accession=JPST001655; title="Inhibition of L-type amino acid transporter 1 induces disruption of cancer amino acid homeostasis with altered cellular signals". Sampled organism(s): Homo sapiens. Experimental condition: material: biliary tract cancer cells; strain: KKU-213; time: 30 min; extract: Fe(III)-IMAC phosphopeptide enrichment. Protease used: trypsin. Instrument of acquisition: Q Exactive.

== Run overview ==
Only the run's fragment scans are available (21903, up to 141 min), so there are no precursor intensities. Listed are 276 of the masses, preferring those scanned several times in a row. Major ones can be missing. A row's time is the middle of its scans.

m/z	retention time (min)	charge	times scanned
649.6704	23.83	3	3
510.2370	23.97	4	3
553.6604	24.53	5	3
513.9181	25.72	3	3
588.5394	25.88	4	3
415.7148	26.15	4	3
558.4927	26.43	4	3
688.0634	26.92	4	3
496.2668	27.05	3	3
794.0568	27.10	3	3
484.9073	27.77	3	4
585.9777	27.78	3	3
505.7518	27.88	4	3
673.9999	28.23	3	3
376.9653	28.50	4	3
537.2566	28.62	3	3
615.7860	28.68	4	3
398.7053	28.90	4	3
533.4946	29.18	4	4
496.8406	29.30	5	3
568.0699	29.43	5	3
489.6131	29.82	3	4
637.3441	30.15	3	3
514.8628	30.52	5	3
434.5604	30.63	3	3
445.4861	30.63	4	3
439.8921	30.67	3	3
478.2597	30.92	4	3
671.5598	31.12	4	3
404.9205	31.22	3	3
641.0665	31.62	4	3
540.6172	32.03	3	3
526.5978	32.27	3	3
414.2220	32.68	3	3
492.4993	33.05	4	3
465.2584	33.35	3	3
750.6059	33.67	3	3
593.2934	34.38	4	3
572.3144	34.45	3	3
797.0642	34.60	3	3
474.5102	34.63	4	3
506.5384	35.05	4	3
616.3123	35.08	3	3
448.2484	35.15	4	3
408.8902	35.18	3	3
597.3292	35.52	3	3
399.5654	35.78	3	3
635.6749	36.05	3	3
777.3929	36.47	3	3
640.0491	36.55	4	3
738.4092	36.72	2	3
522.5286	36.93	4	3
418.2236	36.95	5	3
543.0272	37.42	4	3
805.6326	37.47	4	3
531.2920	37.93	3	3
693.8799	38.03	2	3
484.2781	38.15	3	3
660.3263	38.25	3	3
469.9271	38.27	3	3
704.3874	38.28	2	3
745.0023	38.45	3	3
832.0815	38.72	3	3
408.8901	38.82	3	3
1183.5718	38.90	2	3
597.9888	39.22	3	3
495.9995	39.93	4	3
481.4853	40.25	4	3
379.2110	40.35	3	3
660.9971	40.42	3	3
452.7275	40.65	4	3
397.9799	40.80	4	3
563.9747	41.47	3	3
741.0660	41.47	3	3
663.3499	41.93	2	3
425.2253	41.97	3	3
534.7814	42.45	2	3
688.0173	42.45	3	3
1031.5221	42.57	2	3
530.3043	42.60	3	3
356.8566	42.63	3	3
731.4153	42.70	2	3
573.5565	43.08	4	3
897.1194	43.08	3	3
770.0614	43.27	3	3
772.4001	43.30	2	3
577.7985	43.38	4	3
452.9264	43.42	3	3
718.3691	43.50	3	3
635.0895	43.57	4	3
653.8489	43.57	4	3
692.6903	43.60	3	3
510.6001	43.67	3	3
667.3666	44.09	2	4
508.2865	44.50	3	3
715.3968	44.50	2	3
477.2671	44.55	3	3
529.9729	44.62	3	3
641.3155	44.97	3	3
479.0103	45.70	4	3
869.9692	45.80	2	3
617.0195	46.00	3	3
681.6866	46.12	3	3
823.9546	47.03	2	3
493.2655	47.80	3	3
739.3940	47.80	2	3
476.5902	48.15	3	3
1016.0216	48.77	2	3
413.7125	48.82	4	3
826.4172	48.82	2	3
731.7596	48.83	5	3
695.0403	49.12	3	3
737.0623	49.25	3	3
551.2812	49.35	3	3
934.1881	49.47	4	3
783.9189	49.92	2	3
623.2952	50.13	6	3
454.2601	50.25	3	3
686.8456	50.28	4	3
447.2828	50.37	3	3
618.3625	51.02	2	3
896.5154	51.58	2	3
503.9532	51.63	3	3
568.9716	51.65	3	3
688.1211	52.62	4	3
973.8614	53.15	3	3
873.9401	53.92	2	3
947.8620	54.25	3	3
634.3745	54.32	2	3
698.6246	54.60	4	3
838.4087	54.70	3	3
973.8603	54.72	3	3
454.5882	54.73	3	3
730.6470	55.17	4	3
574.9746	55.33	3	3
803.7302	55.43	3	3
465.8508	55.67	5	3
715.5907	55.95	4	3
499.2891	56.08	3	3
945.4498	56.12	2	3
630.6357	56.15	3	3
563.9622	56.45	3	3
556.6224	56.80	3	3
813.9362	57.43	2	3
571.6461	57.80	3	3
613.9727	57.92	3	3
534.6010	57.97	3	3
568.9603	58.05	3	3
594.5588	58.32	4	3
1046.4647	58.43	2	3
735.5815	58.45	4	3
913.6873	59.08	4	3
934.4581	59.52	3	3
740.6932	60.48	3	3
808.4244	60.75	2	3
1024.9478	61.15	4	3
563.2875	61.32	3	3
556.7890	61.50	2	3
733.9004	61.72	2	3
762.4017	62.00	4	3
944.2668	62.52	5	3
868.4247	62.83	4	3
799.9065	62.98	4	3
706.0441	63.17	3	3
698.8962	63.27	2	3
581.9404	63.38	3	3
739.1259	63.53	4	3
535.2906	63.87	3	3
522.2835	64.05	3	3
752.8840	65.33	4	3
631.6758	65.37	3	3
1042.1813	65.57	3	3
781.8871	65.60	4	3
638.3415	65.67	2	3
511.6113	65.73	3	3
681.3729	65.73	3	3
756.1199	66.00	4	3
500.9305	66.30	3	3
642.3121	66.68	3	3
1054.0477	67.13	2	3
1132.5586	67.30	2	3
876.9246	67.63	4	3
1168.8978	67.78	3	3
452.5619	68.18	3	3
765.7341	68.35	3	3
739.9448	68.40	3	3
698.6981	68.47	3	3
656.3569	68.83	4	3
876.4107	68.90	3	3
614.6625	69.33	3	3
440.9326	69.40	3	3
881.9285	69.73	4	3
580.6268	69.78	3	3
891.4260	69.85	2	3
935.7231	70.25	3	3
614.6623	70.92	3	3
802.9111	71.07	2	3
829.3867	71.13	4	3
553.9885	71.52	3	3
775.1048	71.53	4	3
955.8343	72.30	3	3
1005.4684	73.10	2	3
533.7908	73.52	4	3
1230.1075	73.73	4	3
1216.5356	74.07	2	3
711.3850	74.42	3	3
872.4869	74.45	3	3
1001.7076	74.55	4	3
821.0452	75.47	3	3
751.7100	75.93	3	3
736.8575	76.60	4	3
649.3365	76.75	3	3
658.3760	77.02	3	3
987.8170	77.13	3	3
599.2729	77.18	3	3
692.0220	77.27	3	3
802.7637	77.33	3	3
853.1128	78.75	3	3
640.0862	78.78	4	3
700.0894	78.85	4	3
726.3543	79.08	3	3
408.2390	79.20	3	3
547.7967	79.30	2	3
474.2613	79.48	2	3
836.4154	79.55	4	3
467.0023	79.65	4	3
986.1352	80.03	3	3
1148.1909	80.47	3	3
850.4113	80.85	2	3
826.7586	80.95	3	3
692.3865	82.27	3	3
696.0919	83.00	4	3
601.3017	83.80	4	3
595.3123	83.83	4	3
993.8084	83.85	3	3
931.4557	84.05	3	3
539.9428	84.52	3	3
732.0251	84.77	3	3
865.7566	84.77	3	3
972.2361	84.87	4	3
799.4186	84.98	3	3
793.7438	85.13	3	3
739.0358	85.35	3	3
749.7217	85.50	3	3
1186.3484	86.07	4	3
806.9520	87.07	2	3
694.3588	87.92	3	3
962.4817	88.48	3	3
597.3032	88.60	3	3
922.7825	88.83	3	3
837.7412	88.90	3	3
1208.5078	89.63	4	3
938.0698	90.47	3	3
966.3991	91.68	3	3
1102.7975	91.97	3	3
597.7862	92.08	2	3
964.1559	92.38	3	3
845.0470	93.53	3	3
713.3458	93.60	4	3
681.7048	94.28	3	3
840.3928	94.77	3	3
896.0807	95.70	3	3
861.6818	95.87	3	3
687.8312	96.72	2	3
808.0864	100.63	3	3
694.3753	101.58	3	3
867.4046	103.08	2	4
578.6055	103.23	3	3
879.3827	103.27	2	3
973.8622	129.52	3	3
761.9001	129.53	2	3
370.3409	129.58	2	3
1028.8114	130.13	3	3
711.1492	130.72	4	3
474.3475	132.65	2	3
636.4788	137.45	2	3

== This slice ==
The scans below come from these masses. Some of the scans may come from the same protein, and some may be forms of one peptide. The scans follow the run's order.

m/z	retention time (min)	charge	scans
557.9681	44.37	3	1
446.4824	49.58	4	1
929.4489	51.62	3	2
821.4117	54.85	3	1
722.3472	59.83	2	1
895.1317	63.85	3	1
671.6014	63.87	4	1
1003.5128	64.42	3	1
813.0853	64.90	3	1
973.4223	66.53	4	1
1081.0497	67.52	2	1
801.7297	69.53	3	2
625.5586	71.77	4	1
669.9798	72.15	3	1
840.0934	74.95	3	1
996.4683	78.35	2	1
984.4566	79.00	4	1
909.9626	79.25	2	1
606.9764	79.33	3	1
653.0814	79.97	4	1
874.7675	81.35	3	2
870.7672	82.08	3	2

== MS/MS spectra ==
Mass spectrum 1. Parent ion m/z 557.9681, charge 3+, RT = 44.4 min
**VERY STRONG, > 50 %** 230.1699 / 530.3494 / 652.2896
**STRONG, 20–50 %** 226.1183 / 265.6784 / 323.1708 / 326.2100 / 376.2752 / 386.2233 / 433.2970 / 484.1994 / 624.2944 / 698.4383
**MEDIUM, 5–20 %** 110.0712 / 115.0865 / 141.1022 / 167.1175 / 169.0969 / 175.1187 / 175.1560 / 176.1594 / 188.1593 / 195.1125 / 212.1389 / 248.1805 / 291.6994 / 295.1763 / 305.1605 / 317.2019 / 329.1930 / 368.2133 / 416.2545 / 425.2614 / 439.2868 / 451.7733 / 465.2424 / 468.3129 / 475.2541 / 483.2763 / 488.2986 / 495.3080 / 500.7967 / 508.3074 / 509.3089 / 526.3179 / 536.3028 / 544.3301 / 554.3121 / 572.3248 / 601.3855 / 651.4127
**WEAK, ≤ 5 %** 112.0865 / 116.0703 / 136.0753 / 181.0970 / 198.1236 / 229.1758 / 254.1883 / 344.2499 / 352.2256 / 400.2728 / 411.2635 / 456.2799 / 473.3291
Best match: (tmt)-SS(ph)PAPPQPAPGK(tmt) (98%)
Protein: Cyclin-dependent kinase 12 (CDK12, Q9NYV4)
Assignments: {"226.1183": "int APG", "230.1699": "whole tag", "265.6784": "y3^2+", "317.2019": "b1", "323.1708": "int PPQ", "376.2752": "y1", "386.2233": "b2-H3PO4", "433.2970": "y2", "483.2763": "b3-H3PO4", "484.1994": "b2", "530.3494": "y3", "554.3121": "b4-H3PO4", "601.3855": "y4", "624.2944": "a4", "652.2896": "b4", "698.4383": "y5"}

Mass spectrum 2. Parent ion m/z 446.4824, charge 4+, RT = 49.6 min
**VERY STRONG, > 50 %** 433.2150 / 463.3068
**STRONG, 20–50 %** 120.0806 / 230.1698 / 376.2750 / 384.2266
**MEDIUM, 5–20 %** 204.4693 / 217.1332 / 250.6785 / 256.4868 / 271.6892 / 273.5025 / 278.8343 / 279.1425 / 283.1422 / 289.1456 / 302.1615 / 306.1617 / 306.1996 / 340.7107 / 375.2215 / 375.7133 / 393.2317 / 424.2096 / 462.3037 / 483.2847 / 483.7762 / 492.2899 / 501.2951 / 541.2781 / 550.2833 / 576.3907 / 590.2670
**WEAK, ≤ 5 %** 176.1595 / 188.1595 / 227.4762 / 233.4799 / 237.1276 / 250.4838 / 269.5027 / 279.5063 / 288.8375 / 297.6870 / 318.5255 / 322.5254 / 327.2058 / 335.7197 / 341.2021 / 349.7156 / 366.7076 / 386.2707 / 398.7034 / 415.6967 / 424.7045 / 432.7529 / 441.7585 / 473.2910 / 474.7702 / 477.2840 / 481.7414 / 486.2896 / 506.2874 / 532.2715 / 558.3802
Best match: (tmt)-RRS(ph)SS(ph)PFLSK(tmt) (85%) / (tmt)-RRSS(ph)S(ph)PFLSK(tmt) (15%)
These differ only in where the modification sits.
Protein: Cyclin-dependent kinase 12 (CDK12, Q9NYV4)
Assignments, taking the likeliest candidate: {"120.0806": "imm. F", "230.1698": "whole tag", "237.1276": "b3^3+", "271.6892": "b2^2+", "306.1996": "b3-H3PO4^2+", "349.7156": "b4-H3PO4^2+", "376.2750": "y1", "386.2707": "b1", "398.7034": "b4^2+", "433.2150": "b5-H3PO4^2+", "463.3068": "y2", "481.7414": "b6-H3PO4^2+", "558.3802": "y3-H2O", "576.3907": "y3"}

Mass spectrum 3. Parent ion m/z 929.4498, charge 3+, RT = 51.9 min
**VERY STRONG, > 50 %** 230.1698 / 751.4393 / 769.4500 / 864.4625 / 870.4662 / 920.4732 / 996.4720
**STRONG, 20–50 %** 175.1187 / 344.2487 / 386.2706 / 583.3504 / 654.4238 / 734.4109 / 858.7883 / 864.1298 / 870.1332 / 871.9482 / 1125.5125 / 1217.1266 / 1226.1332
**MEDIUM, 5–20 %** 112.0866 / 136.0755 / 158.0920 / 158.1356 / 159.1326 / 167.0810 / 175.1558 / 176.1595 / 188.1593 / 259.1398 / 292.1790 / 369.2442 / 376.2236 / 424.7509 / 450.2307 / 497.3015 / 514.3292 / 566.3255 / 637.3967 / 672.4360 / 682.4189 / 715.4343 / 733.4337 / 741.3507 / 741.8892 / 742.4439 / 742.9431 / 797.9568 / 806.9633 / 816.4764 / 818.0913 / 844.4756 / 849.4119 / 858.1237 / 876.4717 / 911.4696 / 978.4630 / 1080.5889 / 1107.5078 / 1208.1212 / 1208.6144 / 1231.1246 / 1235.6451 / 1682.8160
Best match: (tmt)-RQS(ph)VS(ph)PPYK(tmt)EPSAYQSSTR (95%)
Protein: Cyclin-dependent kinase 12 (CDK12, Q9NYV4)
Assignments: {"112.0866": "imm. R-NH3", "136.0755": "imm. Y", "158.0920": "y1-NH3", "175.1187": "y1", "230.1698": "whole tag", "259.1398": "y2-NH3", "292.1790": "b3-H3PO4^2+", "386.2706": "b1", "450.2307": "y4", "497.3015": "b2-NH3", "514.3292": "b2", "583.3504": "b3-H3PO4", "682.4189": "b4-H3PO4", "715.4343": "int PPYK(tmt)", "741.3507": "y6", "741.8892": "y11^2+", "844.4756": "int PPYK(tmt)E", "849.4119": "b5-H3PO4", "871.9482": "y13^2+", "911.4696": "y14-H2O^2+", "920.4732": "y14^2+", "978.4630": "y9-H2O", "996.4720": "y9", "1107.5078": "y10-H2O", "1125.5125": "y10"}

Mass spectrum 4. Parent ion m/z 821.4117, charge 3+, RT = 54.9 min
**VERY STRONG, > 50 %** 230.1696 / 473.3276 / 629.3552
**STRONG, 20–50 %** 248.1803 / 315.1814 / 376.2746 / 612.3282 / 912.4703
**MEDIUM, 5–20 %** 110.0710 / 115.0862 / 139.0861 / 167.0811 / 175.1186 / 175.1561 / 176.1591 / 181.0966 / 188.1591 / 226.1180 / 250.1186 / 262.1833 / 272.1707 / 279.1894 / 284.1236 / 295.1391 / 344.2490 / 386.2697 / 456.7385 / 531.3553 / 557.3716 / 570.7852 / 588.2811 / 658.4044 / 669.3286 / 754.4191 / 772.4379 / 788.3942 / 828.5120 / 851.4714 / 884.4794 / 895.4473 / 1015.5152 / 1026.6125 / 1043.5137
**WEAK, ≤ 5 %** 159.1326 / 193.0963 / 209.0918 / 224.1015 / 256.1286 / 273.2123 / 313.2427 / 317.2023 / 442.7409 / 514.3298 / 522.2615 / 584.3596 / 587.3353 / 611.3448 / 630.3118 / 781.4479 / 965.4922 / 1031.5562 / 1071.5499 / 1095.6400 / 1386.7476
Best match: (tmt)-RAGDPGEMPQS(ph)PTGLGQPK(tmt) picked at isotope +1 (98%)
Protein: Bromodomain adjacent to zinc finger domain protein 2A (BAZ2A, Q9UIF9)
Assignments: {"226.1180": "int PQ", "230.1696": "whole tag", "256.1286": "int PTG", "284.1236": "int PGE", "315.1814": "b4^2+", "376.2746": "y1", "386.2697": "b1", "456.7385": "b7^2+", "473.3276": "y2", "514.3298": "b3", "522.2615": "b8^2+", "570.7852": "b9^2+", "584.3596": "y3-NH3", "611.3448": "b4-H2O", "612.3282": "b4-NH3", "629.3552": "b4", "658.4044": "y4", "669.3286": "b11-H3PO4^2+", "828.5120": "y6", "884.4794": "a7", "895.4473": "b7-NH3", "912.4703": "b7", "1015.5152": "a8", "1026.6125": "y8", "1043.5137": "b8", "1095.6400": "y9-H3PO4"}

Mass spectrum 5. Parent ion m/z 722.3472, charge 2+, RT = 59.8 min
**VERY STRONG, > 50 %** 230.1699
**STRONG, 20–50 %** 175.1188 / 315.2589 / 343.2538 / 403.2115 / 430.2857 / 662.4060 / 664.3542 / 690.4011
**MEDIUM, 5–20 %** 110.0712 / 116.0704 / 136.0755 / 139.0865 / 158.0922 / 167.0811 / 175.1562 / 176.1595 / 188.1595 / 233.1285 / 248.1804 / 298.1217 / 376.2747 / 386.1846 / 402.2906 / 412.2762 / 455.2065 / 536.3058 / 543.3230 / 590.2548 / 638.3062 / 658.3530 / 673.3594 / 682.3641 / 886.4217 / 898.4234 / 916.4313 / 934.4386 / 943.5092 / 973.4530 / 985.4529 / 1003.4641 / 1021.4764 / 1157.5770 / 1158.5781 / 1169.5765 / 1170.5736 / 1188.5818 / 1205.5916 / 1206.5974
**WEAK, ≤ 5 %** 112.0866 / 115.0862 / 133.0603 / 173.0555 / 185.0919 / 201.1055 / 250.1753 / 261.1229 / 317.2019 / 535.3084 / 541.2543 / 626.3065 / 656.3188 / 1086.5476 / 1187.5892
Best match: (tmt)-LSPYPSS(ph)PMR (85%) / (tmt)-LSPYPS(ph)SPMR (10%)
These differ only in where the modification sits.
Protein: WD repeat-containing protein 47 (WDR47, O94967)
Assignments, taking the likeliest candidate: {"112.0866": "imm. R-NH3", "136.0755": "imm. Y", "158.0922": "y1-NH3", "175.1188": "y1", "230.1699": "whole tag", "315.2589": "a1", "343.2538": "b1", "386.1846": "y3-NH3", "402.2906": "a2", "403.2115": "y3", "412.2762": "b2-H2O", "430.2857": "b2", "656.3188": "y6-H3PO4", "662.4060": "a4", "673.3594": "precursor-H3PO4^2+", "690.4011": "b4", "916.4313": "y8-H3PO4", "943.5092": "b7-H3PO4", "1003.4641": "y9-H3PO4"}

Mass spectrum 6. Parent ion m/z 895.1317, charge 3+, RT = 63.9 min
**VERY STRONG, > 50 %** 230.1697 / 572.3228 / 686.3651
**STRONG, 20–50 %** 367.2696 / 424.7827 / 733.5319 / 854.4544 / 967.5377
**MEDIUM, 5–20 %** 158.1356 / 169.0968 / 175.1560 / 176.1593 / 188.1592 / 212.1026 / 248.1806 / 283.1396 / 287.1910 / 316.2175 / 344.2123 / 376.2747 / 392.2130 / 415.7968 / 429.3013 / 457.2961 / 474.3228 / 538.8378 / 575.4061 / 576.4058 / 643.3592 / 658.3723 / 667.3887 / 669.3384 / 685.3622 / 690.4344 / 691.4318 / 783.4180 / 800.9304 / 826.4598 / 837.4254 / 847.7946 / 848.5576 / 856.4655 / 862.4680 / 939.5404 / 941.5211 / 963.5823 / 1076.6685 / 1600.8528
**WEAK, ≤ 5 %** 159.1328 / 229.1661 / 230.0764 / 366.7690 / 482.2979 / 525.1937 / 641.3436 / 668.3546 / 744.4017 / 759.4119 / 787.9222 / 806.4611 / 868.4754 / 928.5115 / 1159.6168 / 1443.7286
Best match: (tmt)-GGIDNPAITS(ph)DQELDDK(tmt)K(tmt) (90%) / (tmt)-GGIDNPAIT(ph)SDQELDDK(tmt)K(tmt) (5%)
These differ only in where the modification sits.
Protein: Rho GTPase-activating protein 5 (ARHGAP5, Q13017)
Assignments, taking the likeliest candidate: {"169.0968": "int PA", "212.1026": "int NP", "230.0764": "int DN", "230.1697": "whole tag", "283.1396": "int NPA", "287.1910": "b1", "316.2175": "a2", "344.2123": "b2", "367.2696": "y2^2+", "376.2747": "y1", "424.7827": "y3^2+", "429.3013": "a3", "457.2961": "b3", "482.2979": "y4^2+", "538.8378": "y5^2+", "572.3228": "b4", "658.3723": "a5", "667.3887": "y7^2+", "668.3546": "b5-H2O", "669.3384": "b5-NH3", "686.3651": "b5", "733.5319": "y2", "759.4119": "y9-H3PO4^2+", "783.4180": "b6", "826.4598": "a7", "837.4254": "b7-NH3", "848.5576": "y3", "854.4544": "b7", "862.4680": "precursor-H3PO4^3+", "939.5404": "a8", "963.5823": "y4", "967.5377": "b8", "1076.6685": "y5"}

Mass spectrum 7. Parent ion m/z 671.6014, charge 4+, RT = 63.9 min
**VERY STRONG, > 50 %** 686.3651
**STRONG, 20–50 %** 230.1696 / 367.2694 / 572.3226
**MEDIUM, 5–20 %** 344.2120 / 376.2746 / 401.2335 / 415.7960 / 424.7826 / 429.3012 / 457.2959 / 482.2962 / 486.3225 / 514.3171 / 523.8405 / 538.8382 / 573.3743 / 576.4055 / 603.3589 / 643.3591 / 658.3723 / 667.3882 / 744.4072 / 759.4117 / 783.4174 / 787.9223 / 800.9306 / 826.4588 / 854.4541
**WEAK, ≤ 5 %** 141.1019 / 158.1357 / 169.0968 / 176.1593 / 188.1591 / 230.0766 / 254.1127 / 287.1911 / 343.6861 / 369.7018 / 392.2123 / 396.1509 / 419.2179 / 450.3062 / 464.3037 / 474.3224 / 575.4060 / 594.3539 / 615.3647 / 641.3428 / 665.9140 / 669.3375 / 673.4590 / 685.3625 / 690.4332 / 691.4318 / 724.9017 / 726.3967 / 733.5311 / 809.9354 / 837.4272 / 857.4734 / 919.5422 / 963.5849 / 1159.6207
The same neutral mass as scan 6, at another charge and at about the same time. The peaks in common include that scan's y1, y2, y2^2+, y3^2+, y4, y4^2+, y5^2+ and y7^2+.
Best match: (tmt)-GGIDNPAITS(ph)DQELDDK(tmt)K(tmt) (90%) / (tmt)-GGIDNPAIT(ph)SDQELDDK(tmt)K(tmt) (10%)
These differ only in where the modification sits.
Protein: Rho GTPase-activating protein 5 (ARHGAP5, Q13017)
Assignments, taking the likeliest candidate: {"141.1019": "int PA-CO", "169.0968": "int PA", "230.0766": "int DN", "230.1696": "whole tag", "287.1911": "b1", "344.2120": "b2", "367.2694": "y2^2+", "376.2746": "y1", "424.7826": "y3^2+", "429.3012": "a3", "457.2959": "b3", "482.2962": "y4^2+", "538.8382": "y5^2+", "572.3226": "b4", "594.3539": "y6-H2O^2+", "603.3589": "y6^2+", "658.3723": "a5", "667.3882": "y7^2+", "669.3375": "b5-NH3", "686.3651": "b5", "724.9017": "y8^2+", "733.5311": "y2", "759.4117": "y9-H3PO4^2+", "783.4174": "b6", "809.9354": "y10-H3PO4^2+", "826.4588": "a7", "837.4272": "b7-NH3", "854.4541": "b7", "963.5849": "y4"}

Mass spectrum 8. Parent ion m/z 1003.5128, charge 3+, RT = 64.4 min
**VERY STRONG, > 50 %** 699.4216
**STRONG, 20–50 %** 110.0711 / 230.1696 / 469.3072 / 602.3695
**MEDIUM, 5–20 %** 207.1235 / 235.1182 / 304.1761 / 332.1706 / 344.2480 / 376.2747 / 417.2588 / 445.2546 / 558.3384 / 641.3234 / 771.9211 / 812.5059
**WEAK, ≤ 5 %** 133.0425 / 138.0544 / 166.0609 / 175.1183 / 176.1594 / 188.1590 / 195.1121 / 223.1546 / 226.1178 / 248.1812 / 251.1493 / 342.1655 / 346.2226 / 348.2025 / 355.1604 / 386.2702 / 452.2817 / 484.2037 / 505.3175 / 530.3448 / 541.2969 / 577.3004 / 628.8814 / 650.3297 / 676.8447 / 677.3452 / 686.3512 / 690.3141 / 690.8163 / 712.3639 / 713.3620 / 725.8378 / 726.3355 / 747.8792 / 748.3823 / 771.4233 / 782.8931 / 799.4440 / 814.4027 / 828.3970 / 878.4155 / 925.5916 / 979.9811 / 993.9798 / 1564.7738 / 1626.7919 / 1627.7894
Best match: (tmt)-RT(ph)PTMPQEEAAAC(cam)PPHILPPEK(tmt) (95%) / (tmt)-RTPT(ph)MPQEEAAAC(cam)PPHILPPEK(tmt) (5%)
These differ only in where the modification sits.
Protein: Cyclin-dependent kinase 12 (CDK12, Q9NYV4)
Assignments, taking the likeliest candidate: {"110.0711": "imm. H", "133.0425": "imm. C(cam)", "195.1121": "int PP", "207.1235": "int PH-CO", "223.1546": "int HI-CO", "226.1178": "int PQ", "230.1696": "whole tag", "235.1182": "int PH", "251.1493": "int HI", "332.1706": "int PPH", "348.2025": "int PHI", "355.1604": "int PQE", "376.2747": "y1", "386.2702": "b1", "445.2546": "int PPHI", "469.3072": "b2-H3PO4", "484.2037": "int PQEE", "505.3175": "y2", "558.3384": "int PPHIL", "602.3695": "y3", "628.8814": "y9^2+", "641.3234": "b9-H3PO4^2+", "676.8447": "b10-H3PO4^2+", "677.3452": "b10-H3PO4^2+ 13C", "690.3141": "b9^2+", "690.8163": "b9^2+ 13C", "699.4216": "y4", "712.3639": "b11-H3PO4^2+", "725.8378": "b10^2+", "726.3355": "b10^2+ 13C", "747.8792": "b12-H3PO4^2+", "748.3823": "b12-H3PO4^2+ 13C", "771.4233": "y12-NH3^2+", "771.9211": "y12-NH3^2+ 13C", "812.5059": "y5", "878.4155": "b5-H2O", "925.5916": "y6"}

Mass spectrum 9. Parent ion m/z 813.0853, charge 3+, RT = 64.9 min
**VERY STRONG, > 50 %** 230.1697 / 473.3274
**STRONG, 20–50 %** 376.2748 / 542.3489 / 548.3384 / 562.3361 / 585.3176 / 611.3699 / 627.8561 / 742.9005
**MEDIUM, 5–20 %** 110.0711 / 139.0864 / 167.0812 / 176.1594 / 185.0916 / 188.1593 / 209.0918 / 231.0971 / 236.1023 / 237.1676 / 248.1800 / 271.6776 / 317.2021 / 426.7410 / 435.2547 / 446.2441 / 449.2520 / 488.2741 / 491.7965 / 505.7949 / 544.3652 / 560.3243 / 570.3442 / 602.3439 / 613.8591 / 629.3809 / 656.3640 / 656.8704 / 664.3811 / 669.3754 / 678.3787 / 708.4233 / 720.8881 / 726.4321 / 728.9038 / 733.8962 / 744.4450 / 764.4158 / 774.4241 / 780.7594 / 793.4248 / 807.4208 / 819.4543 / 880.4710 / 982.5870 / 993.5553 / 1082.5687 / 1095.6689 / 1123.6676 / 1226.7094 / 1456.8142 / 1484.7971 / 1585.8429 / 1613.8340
Best match: (tmt)-SERPPTILMTEEPSS(ph)PK(tmt) (99%)
Protein: F-actin-uncapping protein LRRC16A (CARMIL1, Q5VZK9)
Assignments: {"167.0812": "int PS-H2O", "185.0916": "int PS", "230.1697": "whole tag", "231.0971": "int TE", "237.1676": "y2^2+", "271.6776": "y3-H3PO4^2+", "317.2021": "b1", "376.2748": "y1", "446.2441": "b2", "449.2520": "b6^2+", "473.3274": "y2", "505.7949": "b7^2+", "542.3489": "y3-H3PO4", "562.3361": "b8^2+", "585.3176": "b3-NH3", "602.3439": "b3", "627.8561": "b9^2+", "629.3809": "y4-H3PO4", "669.3754": "b10-H2O^2+", "678.3787": "b10^2+", "726.4321": "y5-H3PO4", "733.8962": "b11-H2O^2+", "742.9005": "b11^2+", "807.4208": "b12^2+", "880.4710": "b6-NH3", "993.5553": "b7-NH3", "1095.6689": "a8", "1123.6676": "b8", "1484.7971": "b11", "1585.8429": "a12", "1613.8340": "b12"}

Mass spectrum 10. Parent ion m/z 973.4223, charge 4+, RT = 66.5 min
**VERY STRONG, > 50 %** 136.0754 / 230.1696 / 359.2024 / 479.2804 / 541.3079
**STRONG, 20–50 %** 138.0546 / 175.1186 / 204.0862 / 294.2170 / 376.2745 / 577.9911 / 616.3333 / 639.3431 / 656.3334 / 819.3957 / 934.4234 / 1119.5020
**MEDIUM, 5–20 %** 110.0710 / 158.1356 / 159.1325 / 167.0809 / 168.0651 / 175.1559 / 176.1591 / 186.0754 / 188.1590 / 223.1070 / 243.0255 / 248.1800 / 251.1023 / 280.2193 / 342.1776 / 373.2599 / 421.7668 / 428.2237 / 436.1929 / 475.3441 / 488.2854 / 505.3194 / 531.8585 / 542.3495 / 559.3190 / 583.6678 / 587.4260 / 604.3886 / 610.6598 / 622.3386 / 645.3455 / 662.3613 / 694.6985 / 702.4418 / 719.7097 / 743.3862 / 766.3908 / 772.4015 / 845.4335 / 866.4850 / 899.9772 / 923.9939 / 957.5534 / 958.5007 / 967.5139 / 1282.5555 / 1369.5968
Best match: (tmt)-K(tmt)WS(ph)DSSK(tmt)QDDSPS(ph)GASYGQDYDLS(ph)PSR (55%) / (tmt)-K(tmt)WS(ph)DSSK(tmt)QDDS(ph)PSGASYGQDYDLS(ph)PSR (20%) / (tmt)-K(tmt)WS(ph)DSSK(tmt)QDDSPSGAS(ph)YGQDYDLS(ph)PSR (5%)
These differ only in where the modification sits.
Protein: Cyclin-dependent kinase 12 (CDK12, Q9NYV4), if the peptide is right
Assignments, taking the likeliest candidate: {"136.0754": "imm. Y", "175.1186": "y1", "223.1070": "int SY-CO", "230.1696": "whole tag", "251.1023": "int SY", "294.2170": "b1^2+", "342.1776": "y3-NH3", "359.2024": "y3", "421.7668": "b3-H3PO4^2+", "428.2237": "y4-H3PO4", "479.2804": "b4-H3PO4^2+", "541.3079": "y5-H3PO4", "587.4260": "b1", "656.3334": "y6-H3PO4", "819.3957": "y7-H3PO4", "866.4850": "b9-H3PO4^2+", "923.9939": "b10-H3PO4^2+", "934.4234": "y8-H3PO4", "957.5534": "b4-H3PO4", "967.5139": "b11-H3PO4^2+", "1119.5020": "y10-H3PO4", "1282.5555": "y11-H3PO4", "1369.5968": "y12-H3PO4"}

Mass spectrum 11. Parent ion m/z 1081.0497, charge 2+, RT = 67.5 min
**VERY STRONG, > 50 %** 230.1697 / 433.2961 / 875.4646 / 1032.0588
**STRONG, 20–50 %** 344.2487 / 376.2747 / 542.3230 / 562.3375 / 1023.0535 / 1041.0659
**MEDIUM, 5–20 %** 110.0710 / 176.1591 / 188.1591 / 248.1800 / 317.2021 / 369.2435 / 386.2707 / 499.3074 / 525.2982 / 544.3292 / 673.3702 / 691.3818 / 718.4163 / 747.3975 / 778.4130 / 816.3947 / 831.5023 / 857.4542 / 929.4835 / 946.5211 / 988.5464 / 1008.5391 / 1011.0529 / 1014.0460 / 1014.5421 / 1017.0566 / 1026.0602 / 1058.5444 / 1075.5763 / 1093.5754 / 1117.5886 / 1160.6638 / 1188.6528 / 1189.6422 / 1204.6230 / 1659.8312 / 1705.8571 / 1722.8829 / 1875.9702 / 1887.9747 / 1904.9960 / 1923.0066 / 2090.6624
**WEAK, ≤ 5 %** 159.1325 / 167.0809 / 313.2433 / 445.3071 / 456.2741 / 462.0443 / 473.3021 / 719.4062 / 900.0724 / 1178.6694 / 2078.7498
Best match: (tmt)-RSS(ph)GFISELPSEEGK(tmt) (60%) / (tmt)-RSSGFIS(ph)ELPSEEGK(tmt) (40%)
These differ only in where the modification sits.
Protein: F-actin-uncapping protein LRRC16A (CARMIL1, Q5VZK9)
Assignments, taking the likeliest candidate: {"230.1697": "whole tag", "376.2747": "y1", "386.2707": "b1", "433.2961": "y2", "445.3071": "a2", "456.2741": "b2-NH3", "473.3021": "b2", "542.3230": "b3-H3PO4", "544.3292": "y3-H2O", "562.3375": "y3", "673.3702": "y4-H2O", "691.3818": "y4", "778.4130": "y5", "857.4542": "y6-H2O", "875.4646": "y6", "946.5211": "b7-H3PO4", "988.5464": "y7", "1032.0588": "precursor-H3PO4^2+", "1075.5763": "b8-H3PO4", "1117.5886": "y8", "1188.6528": "b9-H3PO4", "1204.6230": "y9"}

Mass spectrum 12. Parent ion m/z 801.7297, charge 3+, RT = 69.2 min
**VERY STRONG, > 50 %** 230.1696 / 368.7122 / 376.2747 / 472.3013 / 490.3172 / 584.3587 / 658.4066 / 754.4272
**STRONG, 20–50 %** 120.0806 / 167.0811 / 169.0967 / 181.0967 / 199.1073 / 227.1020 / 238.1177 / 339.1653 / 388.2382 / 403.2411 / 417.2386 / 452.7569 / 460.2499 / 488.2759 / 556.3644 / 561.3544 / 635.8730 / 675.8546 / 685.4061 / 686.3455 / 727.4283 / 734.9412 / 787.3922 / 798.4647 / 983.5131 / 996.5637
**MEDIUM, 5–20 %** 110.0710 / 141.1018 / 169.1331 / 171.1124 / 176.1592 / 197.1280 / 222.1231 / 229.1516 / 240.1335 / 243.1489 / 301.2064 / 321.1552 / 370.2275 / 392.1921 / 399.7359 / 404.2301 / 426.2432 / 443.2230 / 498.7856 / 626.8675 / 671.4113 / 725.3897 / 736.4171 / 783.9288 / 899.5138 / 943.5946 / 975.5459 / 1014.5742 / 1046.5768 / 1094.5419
Best match: (tmt)-ASPVTS(ph)PAAAFPTAS(ph)PANK(tmt) (98%)
Protein: Bromodomain adjacent to zinc finger domain protein 2A (BAZ2A, Q9UIF9)
Assignments: {"120.0806": "imm. F", "230.1696": "whole tag", "240.1335": "int PAA", "301.2064": "b1", "370.2275": "b2-H2O", "376.2747": "y1", "388.2382": "b2", "399.7359": "y6-H3PO4^2+", "490.3172": "y2", "498.7856": "y8-H3PO4^2+", "556.3644": "a4", "561.3544": "y3", "584.3587": "b4", "658.4066": "y4", "685.4061": "b5", "727.4283": "y5-H3PO4", "754.4272": "b6-H3PO4", "798.4647": "y6-H3PO4", "899.5138": "y7-H3PO4", "996.5637": "y8-H3PO4", "1094.5419": "y8"}

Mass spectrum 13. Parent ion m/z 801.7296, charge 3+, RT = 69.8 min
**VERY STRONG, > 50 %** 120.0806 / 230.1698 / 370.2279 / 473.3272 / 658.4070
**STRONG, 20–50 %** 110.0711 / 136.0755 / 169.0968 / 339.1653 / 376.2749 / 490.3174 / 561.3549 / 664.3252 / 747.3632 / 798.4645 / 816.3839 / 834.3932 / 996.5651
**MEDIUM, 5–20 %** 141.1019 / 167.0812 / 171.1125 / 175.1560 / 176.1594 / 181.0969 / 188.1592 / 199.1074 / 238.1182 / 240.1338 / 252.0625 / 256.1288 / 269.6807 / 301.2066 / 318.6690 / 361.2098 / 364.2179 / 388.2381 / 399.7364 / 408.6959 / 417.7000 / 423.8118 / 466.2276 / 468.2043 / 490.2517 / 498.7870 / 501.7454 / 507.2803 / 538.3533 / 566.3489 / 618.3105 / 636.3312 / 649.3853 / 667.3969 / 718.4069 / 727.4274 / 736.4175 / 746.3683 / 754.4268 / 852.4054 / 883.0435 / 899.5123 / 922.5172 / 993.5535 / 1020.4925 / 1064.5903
Same precursor as scan 12. A modification may sit on another residue here, which would move the fragments between the two sites. The peaks in common include scan 12's b1, y1, y2, y3 and y4.
Best match: (tmt)-AS(ph)PVTSPAAAFPTAS(ph)PANK(tmt) (99%)
Protein: Bromodomain adjacent to zinc finger domain protein 2A (BAZ2A, Q9UIF9)
Assignments: {"120.0806": "imm. F", "141.1019": "int PA-CO", "169.0968": "int PA", "171.1125": "int PT-CO", "181.0969": "int PT-H2O", "199.1074": "int PT", "230.1698": "whole tag", "238.1182": "int SPA-H2O", "240.1338": "int PAA", "256.1288": "int SPA", "301.2066": "b1", "364.2179": "y5-H3PO4^2+", "370.2279": "b2-H3PO4", "376.2749": "y1", "399.7364": "y6-H3PO4^2+", "468.2043": "b2", "490.3174": "y2", "498.7870": "y8-H3PO4^2+", "561.3549": "y3", "566.3489": "b4-H3PO4", "636.3312": "a4", "658.4070": "y4", "664.3252": "b4", "667.3969": "b5-H3PO4", "727.4274": "y5-H3PO4", "747.3632": "b5-H2O", "754.4268": "b6-H3PO4", "798.4645": "y6-H3PO4", "834.3932": "b6-H2O", "852.4054": "b6", "899.5123": "y7-H3PO4", "922.5172": "b8-H3PO4", "993.5535": "b9-H3PO4", "996.5651": "y8-H3PO4", "1020.4925": "b8", "1064.5903": "b10-H3PO4"}

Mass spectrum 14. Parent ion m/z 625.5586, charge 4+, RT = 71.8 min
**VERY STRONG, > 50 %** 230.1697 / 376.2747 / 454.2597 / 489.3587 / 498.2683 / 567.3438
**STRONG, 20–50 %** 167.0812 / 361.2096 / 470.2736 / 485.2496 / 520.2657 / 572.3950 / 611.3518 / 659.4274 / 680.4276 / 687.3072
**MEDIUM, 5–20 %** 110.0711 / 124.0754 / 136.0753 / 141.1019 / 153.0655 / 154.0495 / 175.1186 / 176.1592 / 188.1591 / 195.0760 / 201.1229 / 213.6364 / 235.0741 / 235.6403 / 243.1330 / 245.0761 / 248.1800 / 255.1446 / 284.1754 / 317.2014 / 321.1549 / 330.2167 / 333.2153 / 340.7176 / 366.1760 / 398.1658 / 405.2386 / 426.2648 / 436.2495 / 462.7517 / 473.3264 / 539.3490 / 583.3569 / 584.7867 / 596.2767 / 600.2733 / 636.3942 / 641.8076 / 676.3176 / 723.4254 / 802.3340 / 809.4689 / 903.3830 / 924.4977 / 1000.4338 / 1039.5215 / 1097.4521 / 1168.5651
Best match: (tmt)-SHILEDDENS(ph)VDISM(ox)LK(tmt) (99%)
Protein: WD repeat and HMG-box DNA-binding protein 1 (WDHD1, O75717)
Assignments: {"110.0711": "imm. H", "201.1229": "int IS", "230.1697": "whole tag", "235.0741": "int SM(ox)", "243.1330": "int LE", "245.0761": "int ED", "284.1754": "b3^2+", "317.2014": "b1", "340.7176": "b4^2+", "376.2747": "y1", "405.2386": "b5^2+", "426.2648": "a2", "436.2495": "b2-H2O", "454.2597": "b2", "462.7517": "b6^2+", "489.3587": "y2", "520.2657": "b7^2+", "539.3490": "a3", "567.3438": "b3", "572.3950": "y3-CH4SO", "584.7867": "b8^2+", "636.3942": "y3", "641.8076": "b9^2+", "659.4274": "y4-CH4SO", "676.3176": "b10-H3PO4^2+", "680.4276": "b4", "723.4254": "y4", "809.4689": "b5", "924.4977": "b6", "1039.5215": "b7", "1168.5651": "b8"}

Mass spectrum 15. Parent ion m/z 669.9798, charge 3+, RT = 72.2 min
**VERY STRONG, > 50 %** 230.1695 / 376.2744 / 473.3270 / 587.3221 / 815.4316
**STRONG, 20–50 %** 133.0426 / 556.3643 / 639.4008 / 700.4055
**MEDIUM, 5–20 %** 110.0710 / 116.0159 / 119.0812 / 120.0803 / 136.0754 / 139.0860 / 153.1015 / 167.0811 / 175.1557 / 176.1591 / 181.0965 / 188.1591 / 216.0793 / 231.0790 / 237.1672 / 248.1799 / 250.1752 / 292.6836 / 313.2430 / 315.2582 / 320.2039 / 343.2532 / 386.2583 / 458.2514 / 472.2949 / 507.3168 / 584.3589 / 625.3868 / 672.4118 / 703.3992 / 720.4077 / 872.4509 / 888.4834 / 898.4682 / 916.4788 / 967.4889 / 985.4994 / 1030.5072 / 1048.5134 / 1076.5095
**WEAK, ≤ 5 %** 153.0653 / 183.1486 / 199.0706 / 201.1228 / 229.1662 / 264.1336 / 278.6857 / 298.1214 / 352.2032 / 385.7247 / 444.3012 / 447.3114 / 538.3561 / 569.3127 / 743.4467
Best match: (tmt)-LEDLDTC(cam)MM(ox)T(ph)PK(tmt) (98%)
Protein: F-actin-uncapping protein LRRC16A (CARMIL1, Q5VZK9)
Assignments: {"133.0426": "imm. C(cam)", "230.1695": "whole tag", "237.1672": "y2^2+", "278.6857": "y3-H3PO4^2+", "315.2582": "a1", "343.2532": "b1", "352.2032": "y4-H3PO4^2+", "376.2744": "y1", "444.3012": "a2", "472.2949": "b2", "473.3270": "y2", "556.3643": "y3-H3PO4", "569.3127": "b3-H2O", "587.3221": "b3", "672.4118": "a4", "700.4055": "b4", "703.3992": "y4-H3PO4", "815.4316": "b5", "888.4834": "a6", "898.4682": "b6-H2O", "916.4788": "b6", "1048.5134": "a7", "1076.5095": "b7"}

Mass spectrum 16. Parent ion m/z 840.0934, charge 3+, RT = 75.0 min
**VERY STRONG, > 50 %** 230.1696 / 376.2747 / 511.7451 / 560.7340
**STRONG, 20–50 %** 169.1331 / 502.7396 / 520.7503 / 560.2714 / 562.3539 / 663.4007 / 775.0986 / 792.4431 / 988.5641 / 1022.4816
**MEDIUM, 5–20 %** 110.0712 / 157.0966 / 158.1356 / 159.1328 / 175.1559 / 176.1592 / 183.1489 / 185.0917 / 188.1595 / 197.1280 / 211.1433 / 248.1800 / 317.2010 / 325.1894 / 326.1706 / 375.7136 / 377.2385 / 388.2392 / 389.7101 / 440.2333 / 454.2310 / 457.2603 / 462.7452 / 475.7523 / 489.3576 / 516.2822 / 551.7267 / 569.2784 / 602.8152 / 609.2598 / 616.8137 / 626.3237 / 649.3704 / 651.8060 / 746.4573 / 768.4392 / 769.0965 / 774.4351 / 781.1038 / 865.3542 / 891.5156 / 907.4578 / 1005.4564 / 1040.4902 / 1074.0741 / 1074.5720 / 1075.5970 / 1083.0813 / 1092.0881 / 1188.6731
Best match: (tmt)-HRGS(ph)EEDPLLSPVETWK(tmt) (99%)
Protein: Rho GTPase-activating protein 5 (ARHGAP5, Q13017)
Assignments: {"110.0712": "imm. H", "157.0966": "int SP-CO", "169.1331": "int PV-CO", "183.1489": "int PL-CO", "185.0917": "int SP", "197.1280": "int PV", "211.1433": "int PL", "230.1696": "whole tag", "325.1894": "b4-H3PO4^2+", "326.1706": "int DPL", "376.2747": "y1", "389.7101": "b5-H3PO4^2+", "454.2310": "b6-H3PO4^2+", "511.7451": "b7-H3PO4^2+", "551.7267": "b7-H2O^2+", "560.2714": "b8-H3PO4^2+", "560.7340": "b7^2+", "562.3539": "y2", "609.2598": "b8^2+", "616.8137": "b9-H3PO4^2+", "649.3704": "b4-H3PO4", "663.4007": "y3", "774.4351": "y4-H2O", "792.4431": "y4", "891.5156": "y5", "907.4578": "b6-H3PO4", "988.5641": "y6", "1022.4816": "b7-H3PO4", "1075.5970": "y7", "1188.6731": "y8"}

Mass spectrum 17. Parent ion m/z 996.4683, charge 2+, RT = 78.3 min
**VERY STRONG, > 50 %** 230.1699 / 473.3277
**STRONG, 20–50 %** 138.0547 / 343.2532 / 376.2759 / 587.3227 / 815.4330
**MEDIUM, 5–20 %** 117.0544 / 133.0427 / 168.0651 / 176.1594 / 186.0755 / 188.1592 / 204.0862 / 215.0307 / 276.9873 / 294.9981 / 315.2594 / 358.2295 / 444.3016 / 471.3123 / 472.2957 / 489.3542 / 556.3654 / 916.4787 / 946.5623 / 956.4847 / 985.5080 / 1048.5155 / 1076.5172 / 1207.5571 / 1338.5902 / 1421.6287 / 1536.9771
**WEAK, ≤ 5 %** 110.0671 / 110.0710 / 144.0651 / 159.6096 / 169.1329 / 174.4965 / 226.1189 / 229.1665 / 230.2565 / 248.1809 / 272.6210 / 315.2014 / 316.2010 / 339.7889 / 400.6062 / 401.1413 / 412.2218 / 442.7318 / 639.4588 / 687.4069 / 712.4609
Against scan 15, the neutral mass is about 16.00 Da lighter. Recurring here: that scan's b1, b2, b3, b5, b6, b7, y1 and y2.
Best match: (tmt)-LEDLDTC(cam)MMT(ph)PK(tmt) (99%)
Protein: F-actin-uncapping protein LRRC16A (CARMIL1, Q5VZK9)
Assignments: {"133.0427": "imm. C(cam)", "230.1699": "whole tag", "315.2594": "a1", "343.2532": "b1", "376.2759": "y1", "444.3016": "a2", "472.2957": "b2", "473.3277": "y2", "556.3654": "y3-H3PO4", "587.3227": "b3", "687.4069": "y4-H3PO4", "815.4330": "b5", "916.4787": "b6", "1048.5155": "a7", "1076.5172": "b7", "1207.5571": "b8", "1338.5902": "b9", "1421.6287": "b10-H3PO4"}

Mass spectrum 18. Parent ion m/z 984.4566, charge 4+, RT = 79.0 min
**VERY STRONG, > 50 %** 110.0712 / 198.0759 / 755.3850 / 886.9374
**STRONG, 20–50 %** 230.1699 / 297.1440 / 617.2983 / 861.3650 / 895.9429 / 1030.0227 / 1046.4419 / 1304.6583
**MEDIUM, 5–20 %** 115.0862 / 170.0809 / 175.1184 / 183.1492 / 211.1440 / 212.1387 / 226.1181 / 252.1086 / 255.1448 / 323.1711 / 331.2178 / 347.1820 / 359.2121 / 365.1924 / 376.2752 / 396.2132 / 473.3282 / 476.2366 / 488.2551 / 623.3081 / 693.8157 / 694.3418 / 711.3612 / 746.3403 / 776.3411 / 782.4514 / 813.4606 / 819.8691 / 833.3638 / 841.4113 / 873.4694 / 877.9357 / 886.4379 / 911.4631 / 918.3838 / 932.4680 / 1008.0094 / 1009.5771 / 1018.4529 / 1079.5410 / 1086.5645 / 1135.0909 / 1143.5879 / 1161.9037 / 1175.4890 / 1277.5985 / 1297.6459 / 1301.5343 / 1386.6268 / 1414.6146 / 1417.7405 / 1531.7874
Best match: (tmt)-EEEEDGQEGS(ph)IHNLPLVTSQRPFYDGPMPTPR (99%)
Protein: WD repeat and HMG-box DNA-binding protein 1 (WDHD1, O75717)
Assignments: {"110.0712": "imm. H", "175.1184": "y1", "183.1492": "int LP-CO", "211.1440": "int LP", "230.1699": "whole tag", "252.1086": "int HN", "255.1448": "y2-NH3", "331.2178": "a1", "359.2121": "b1", "365.1924": "int IHN", "488.2551": "b2", "617.2983": "b3", "746.3403": "b4", "755.3850": "y7", "776.3411": "b12-H3PO4^2+", "833.3638": "b13-H3PO4^2+", "861.3650": "b5", "918.3838": "b6", "1018.4529": "a7", "1030.0227": "y18^2+", "1046.4419": "b7", "1086.5645": "y19^2+", "1143.5879": "y20^2+", "1175.4890": "b8", "1277.5985": "y11", "1301.5343": "b10-H3PO4", "1414.6146": "b11-H3PO4"}

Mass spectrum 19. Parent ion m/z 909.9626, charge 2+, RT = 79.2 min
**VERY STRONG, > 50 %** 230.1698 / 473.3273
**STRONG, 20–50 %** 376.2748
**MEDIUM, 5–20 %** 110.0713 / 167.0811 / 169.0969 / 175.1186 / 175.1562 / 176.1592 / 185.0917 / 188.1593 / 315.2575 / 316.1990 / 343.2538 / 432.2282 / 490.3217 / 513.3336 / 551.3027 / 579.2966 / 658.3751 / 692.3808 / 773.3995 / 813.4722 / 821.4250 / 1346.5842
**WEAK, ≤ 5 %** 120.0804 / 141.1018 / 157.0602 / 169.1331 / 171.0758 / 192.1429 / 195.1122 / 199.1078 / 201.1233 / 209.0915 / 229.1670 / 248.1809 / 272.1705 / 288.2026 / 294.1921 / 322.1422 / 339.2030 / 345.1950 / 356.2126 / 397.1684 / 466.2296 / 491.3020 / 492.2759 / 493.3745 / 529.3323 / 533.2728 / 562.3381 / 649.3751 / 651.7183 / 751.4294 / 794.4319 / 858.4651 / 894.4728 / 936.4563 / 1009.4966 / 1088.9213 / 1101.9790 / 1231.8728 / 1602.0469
Best match: (tmt)-IWEDLDDDDPK(tmt) (99%)
Protein: WD repeat and HMG-box DNA-binding protein 1 (WDHD1, O75717)
Assignments: {"230.1698": "whole tag", "315.2575": "a1", "343.2538": "b1", "376.2748": "y1", "473.3273": "y2", "529.3323": "b2", "658.3751": "b3", "773.3995": "b4", "1346.5842": "b9"}

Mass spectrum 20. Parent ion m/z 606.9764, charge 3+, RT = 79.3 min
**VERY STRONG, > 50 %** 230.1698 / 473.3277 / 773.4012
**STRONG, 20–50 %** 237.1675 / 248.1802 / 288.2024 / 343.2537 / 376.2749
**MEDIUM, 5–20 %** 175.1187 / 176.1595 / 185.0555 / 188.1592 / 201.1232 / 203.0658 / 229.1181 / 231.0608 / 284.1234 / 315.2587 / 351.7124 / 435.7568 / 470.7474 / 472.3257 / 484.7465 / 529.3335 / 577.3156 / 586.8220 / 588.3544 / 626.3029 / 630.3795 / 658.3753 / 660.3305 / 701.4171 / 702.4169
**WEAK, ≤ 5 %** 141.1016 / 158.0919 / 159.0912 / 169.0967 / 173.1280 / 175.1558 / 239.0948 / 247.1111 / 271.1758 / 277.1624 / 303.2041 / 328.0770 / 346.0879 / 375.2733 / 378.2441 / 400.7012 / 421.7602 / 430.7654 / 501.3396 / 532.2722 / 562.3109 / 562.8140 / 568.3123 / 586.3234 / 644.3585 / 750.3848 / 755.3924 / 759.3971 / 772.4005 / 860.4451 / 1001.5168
Same neutral mass as scan 19, at another charge and at about the same time. Recurring here: that scan's b1, b2, b3, b4, y1 and y2.
Best match: (tmt)-IWEDLDDDDPK(tmt) (99%)
Protein: WD repeat and HMG-box DNA-binding protein 1 (WDHD1, O75717)
Assignments: {"159.0912": "imm. W", "201.1232": "int DL-CO", "203.0658": "int DD-CO", "229.1181": "int DL", "230.1698": "whole tag", "231.0608": "int DD", "237.1675": "y2^2+", "315.2587": "a1", "343.2537": "b1", "346.0879": "int DDD", "376.2749": "y1", "400.7012": "y5-H2O^2+", "473.3277": "y2", "501.3396": "a2", "529.3335": "b2", "588.3544": "y3", "630.3795": "a3", "658.3753": "b3", "755.3924": "b4-H2O", "773.4012": "b4", "1001.5168": "b6"}

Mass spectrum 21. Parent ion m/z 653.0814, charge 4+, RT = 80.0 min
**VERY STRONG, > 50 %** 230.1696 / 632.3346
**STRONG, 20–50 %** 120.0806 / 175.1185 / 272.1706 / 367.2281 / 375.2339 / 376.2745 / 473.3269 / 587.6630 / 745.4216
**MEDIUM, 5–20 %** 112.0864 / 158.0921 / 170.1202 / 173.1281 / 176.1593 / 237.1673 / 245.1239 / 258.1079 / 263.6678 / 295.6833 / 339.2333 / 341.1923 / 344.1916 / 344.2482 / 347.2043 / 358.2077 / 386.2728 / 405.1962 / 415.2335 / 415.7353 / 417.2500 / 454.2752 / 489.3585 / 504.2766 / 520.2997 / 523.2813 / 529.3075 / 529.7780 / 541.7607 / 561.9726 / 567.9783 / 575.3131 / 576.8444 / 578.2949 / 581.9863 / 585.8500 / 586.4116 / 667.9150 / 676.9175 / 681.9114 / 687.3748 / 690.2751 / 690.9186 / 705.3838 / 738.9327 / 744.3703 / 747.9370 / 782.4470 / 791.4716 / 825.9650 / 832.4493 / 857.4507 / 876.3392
Best match: (tmt)-HSS(ph)IS(ph)PVRLPLNSSLGAELSR (50%) / (tmt)-HS(ph)SIS(ph)PVRLPLNSSLGAELSR (45%)
These differ only in where the modification sits.
Protein: Cyclin-dependent kinase 12 (CDK12, Q9NYV4)
Assignments, taking the likeliest candidate: {"112.0864": "imm. R-NH3", "158.0921": "y1-NH3", "175.1185": "y1", "230.1696": "whole tag", "245.1239": "y2-NH3", "258.1079": "int GAE", "339.2333": "a1", "358.2077": "y3-NH3", "367.2281": "b1", "375.2339": "y3", "504.2766": "y4", "523.2813": "b3-H3PO4", "575.3131": "y5", "578.2949": "b8-H3PO4^2+", "632.3346": "y6", "745.4216": "y7", "832.4493": "y8"}

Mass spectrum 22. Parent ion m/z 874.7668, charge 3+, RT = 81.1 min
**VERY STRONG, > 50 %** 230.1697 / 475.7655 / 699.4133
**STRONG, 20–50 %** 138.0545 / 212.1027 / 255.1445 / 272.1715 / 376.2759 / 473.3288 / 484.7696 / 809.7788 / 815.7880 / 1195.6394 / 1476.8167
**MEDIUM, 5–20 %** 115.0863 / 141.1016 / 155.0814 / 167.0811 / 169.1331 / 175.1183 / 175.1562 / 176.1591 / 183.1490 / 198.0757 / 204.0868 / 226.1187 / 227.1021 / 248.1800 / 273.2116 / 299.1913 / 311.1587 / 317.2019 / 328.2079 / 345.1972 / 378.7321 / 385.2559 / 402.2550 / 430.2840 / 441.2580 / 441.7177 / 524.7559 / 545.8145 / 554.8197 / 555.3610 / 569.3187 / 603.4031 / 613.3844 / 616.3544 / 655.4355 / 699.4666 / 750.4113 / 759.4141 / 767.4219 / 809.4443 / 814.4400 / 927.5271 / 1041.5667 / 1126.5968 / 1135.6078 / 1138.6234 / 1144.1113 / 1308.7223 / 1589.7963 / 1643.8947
Best match: no confident match

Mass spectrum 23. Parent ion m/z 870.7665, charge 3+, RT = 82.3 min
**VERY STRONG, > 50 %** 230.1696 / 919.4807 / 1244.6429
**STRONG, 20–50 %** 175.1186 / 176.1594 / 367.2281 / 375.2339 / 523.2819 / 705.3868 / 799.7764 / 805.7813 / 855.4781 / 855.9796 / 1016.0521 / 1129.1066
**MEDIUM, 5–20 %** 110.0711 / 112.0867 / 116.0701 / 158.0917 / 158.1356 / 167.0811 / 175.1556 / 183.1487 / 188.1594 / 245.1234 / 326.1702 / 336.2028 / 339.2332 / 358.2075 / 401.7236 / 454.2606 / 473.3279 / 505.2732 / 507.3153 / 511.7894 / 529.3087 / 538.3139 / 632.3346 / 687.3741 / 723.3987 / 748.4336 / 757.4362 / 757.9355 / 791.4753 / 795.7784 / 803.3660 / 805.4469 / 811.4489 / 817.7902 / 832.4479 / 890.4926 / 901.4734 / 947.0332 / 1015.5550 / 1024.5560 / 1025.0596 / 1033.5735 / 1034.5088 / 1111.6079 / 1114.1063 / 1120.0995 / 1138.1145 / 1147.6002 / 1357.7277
Best match: (tmt)-HSS(ph)ISPVRLPLN(deam)S(ph)SLGAELSR (85%)
Protein: Cyclin-dependent kinase 12 (CDK12, Q9NYV4)
Assignments: {"110.0711": "imm. H", "112.0867": "imm. R-NH3", "158.0917": "y1-NH3", "175.1186": "y1", "230.1696": "whole tag", "245.1234": "y2-NH3", "326.1702": "int PLN(deam)", "339.2332": "a1", "358.2075": "y3-NH3", "367.2281": "b1", "375.2339": "y3", "454.2606": "b2", "523.2819": "b3-H3PO4", "538.3139": "b8-H3PO4^2+", "632.3346": "y6", "723.3987": "b5-H3PO4", "757.4362": "b12-H3PO4^2+", "757.9355": "b12-H3PO4^2+ 13C", "803.3660": "b5-H2O", "832.4479": "y8", "901.4734": "y9-H3PO4"}

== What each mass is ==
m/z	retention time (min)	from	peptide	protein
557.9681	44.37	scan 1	(tmt)-SS(ph)PAPPQPAPGK(tmt)	CDK12
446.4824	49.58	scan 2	(tmt)-RRS(ph)SS(ph)PFLSK(tmt) (site uncertain)	CDK12
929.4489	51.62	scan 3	(tmt)-RQS(ph)VS(ph)PPYK(tmt)EPSAYQSSTR	CDK12
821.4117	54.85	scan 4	(tmt)-RAGDPGEMPQS(ph)PTGLGQPK(tmt) picked at isotope +1	BAZ2A
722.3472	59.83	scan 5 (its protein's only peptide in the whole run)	(tmt)-LSPYPSS(ph)PMR (site uncertain)	WDR47 (rests on one peptide)
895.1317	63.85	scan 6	(tmt)-GGIDNPAITS(ph)DQELDDK(tmt)K(tmt) (site uncertain)	ARHGAP5
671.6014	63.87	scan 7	(tmt)-GGIDNPAITS(ph)DQELDDK(tmt)K(tmt) (site uncertain)	ARHGAP5
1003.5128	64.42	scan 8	(tmt)-RT(ph)PTMPQEEAAAC(cam)PPHILPPEK(tmt) (site uncertain)	CDK12
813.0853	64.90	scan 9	(tmt)-SERPPTILMTEEPSS(ph)PK(tmt)	CARMIL1
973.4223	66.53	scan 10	(tmt)-K(tmt)WS(ph)DSSK(tmt)QDDSPS(ph)GASYGQDYDLS(ph)PSR (uncertain)	CDK12, if the peptide is right
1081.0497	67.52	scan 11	(tmt)-RSS(ph)GFISELPSEEGK(tmt) (site uncertain)	CARMIL1
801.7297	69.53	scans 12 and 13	(tmt)-AS(ph)PVTSPAAAFPTAS(ph)PANK(tmt)	BAZ2A
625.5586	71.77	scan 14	(tmt)-SHILEDDENS(ph)VDISM(ox)LK(tmt)	WDHD1
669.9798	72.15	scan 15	(tmt)-LEDLDTC(cam)MM(ox)T(ph)PK(tmt)	CARMIL1
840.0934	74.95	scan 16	(tmt)-HRGS(ph)EEDPLLSPVETWK(tmt)	ARHGAP5
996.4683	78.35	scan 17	(tmt)-LEDLDTC(cam)MMT(ph)PK(tmt)	CARMIL1
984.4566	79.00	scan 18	(tmt)-EEEEDGQEGS(ph)IHNLPLVTSQRPFYDGPMPTPR	WDHD1
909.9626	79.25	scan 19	(tmt)-IWEDLDDDDPK(tmt)	WDHD1
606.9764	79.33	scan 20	(tmt)-IWEDLDDDDPK(tmt)	WDHD1
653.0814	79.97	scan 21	(tmt)-HSS(ph)IS(ph)PVRLPLNSSLGAELSR (site uncertain)	CDK12
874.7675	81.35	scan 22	not assigned	-
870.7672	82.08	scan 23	(tmt)-HSS(ph)ISPVRLPLN(deam)S(ph)SLGAELSR	CDK12

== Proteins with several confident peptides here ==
- Scans 1, 2, 3, 8, 21 and 23: 5 peptides of Cyclin-dependent kinase 12 (CDK12, Q9NYV4). These scans cover residues 272-290, 330-339, 381-401, 1082-1093 and 1243-1264 of its 1490 residues. Scan 10 may belong here too.
- Scans 4, 12 and 13: 2 peptides of Bromodomain adjacent to zinc finger domain protein 2A (BAZ2A, Q9UIF9). These scans cover residues 495-513 and 1387-1405 of its 1905 residues.
- Scans 6, 7 and 16: 2 peptides of Rho GTPase-activating protein 5 (ARHGAP5, Q13017). These scans cover residues 1192-1226 of its 1502 residues.
- Scans 9, 11, 15 and 17: 3 peptides of F-actin-uncapping protein LRRC16A (CARMIL1, Q5VZK9). These scans cover residues 907-918, 966-980 and 1080-1096 of its 1371 residues.
- Scans 14, 18, 19 and 20: 3 peptides of WD repeat and HMG-box DNA-binding protein 1 (WDHD1, O75717). These scans cover residues 39-49, 374-390 and 398-429 of its 1129 residues.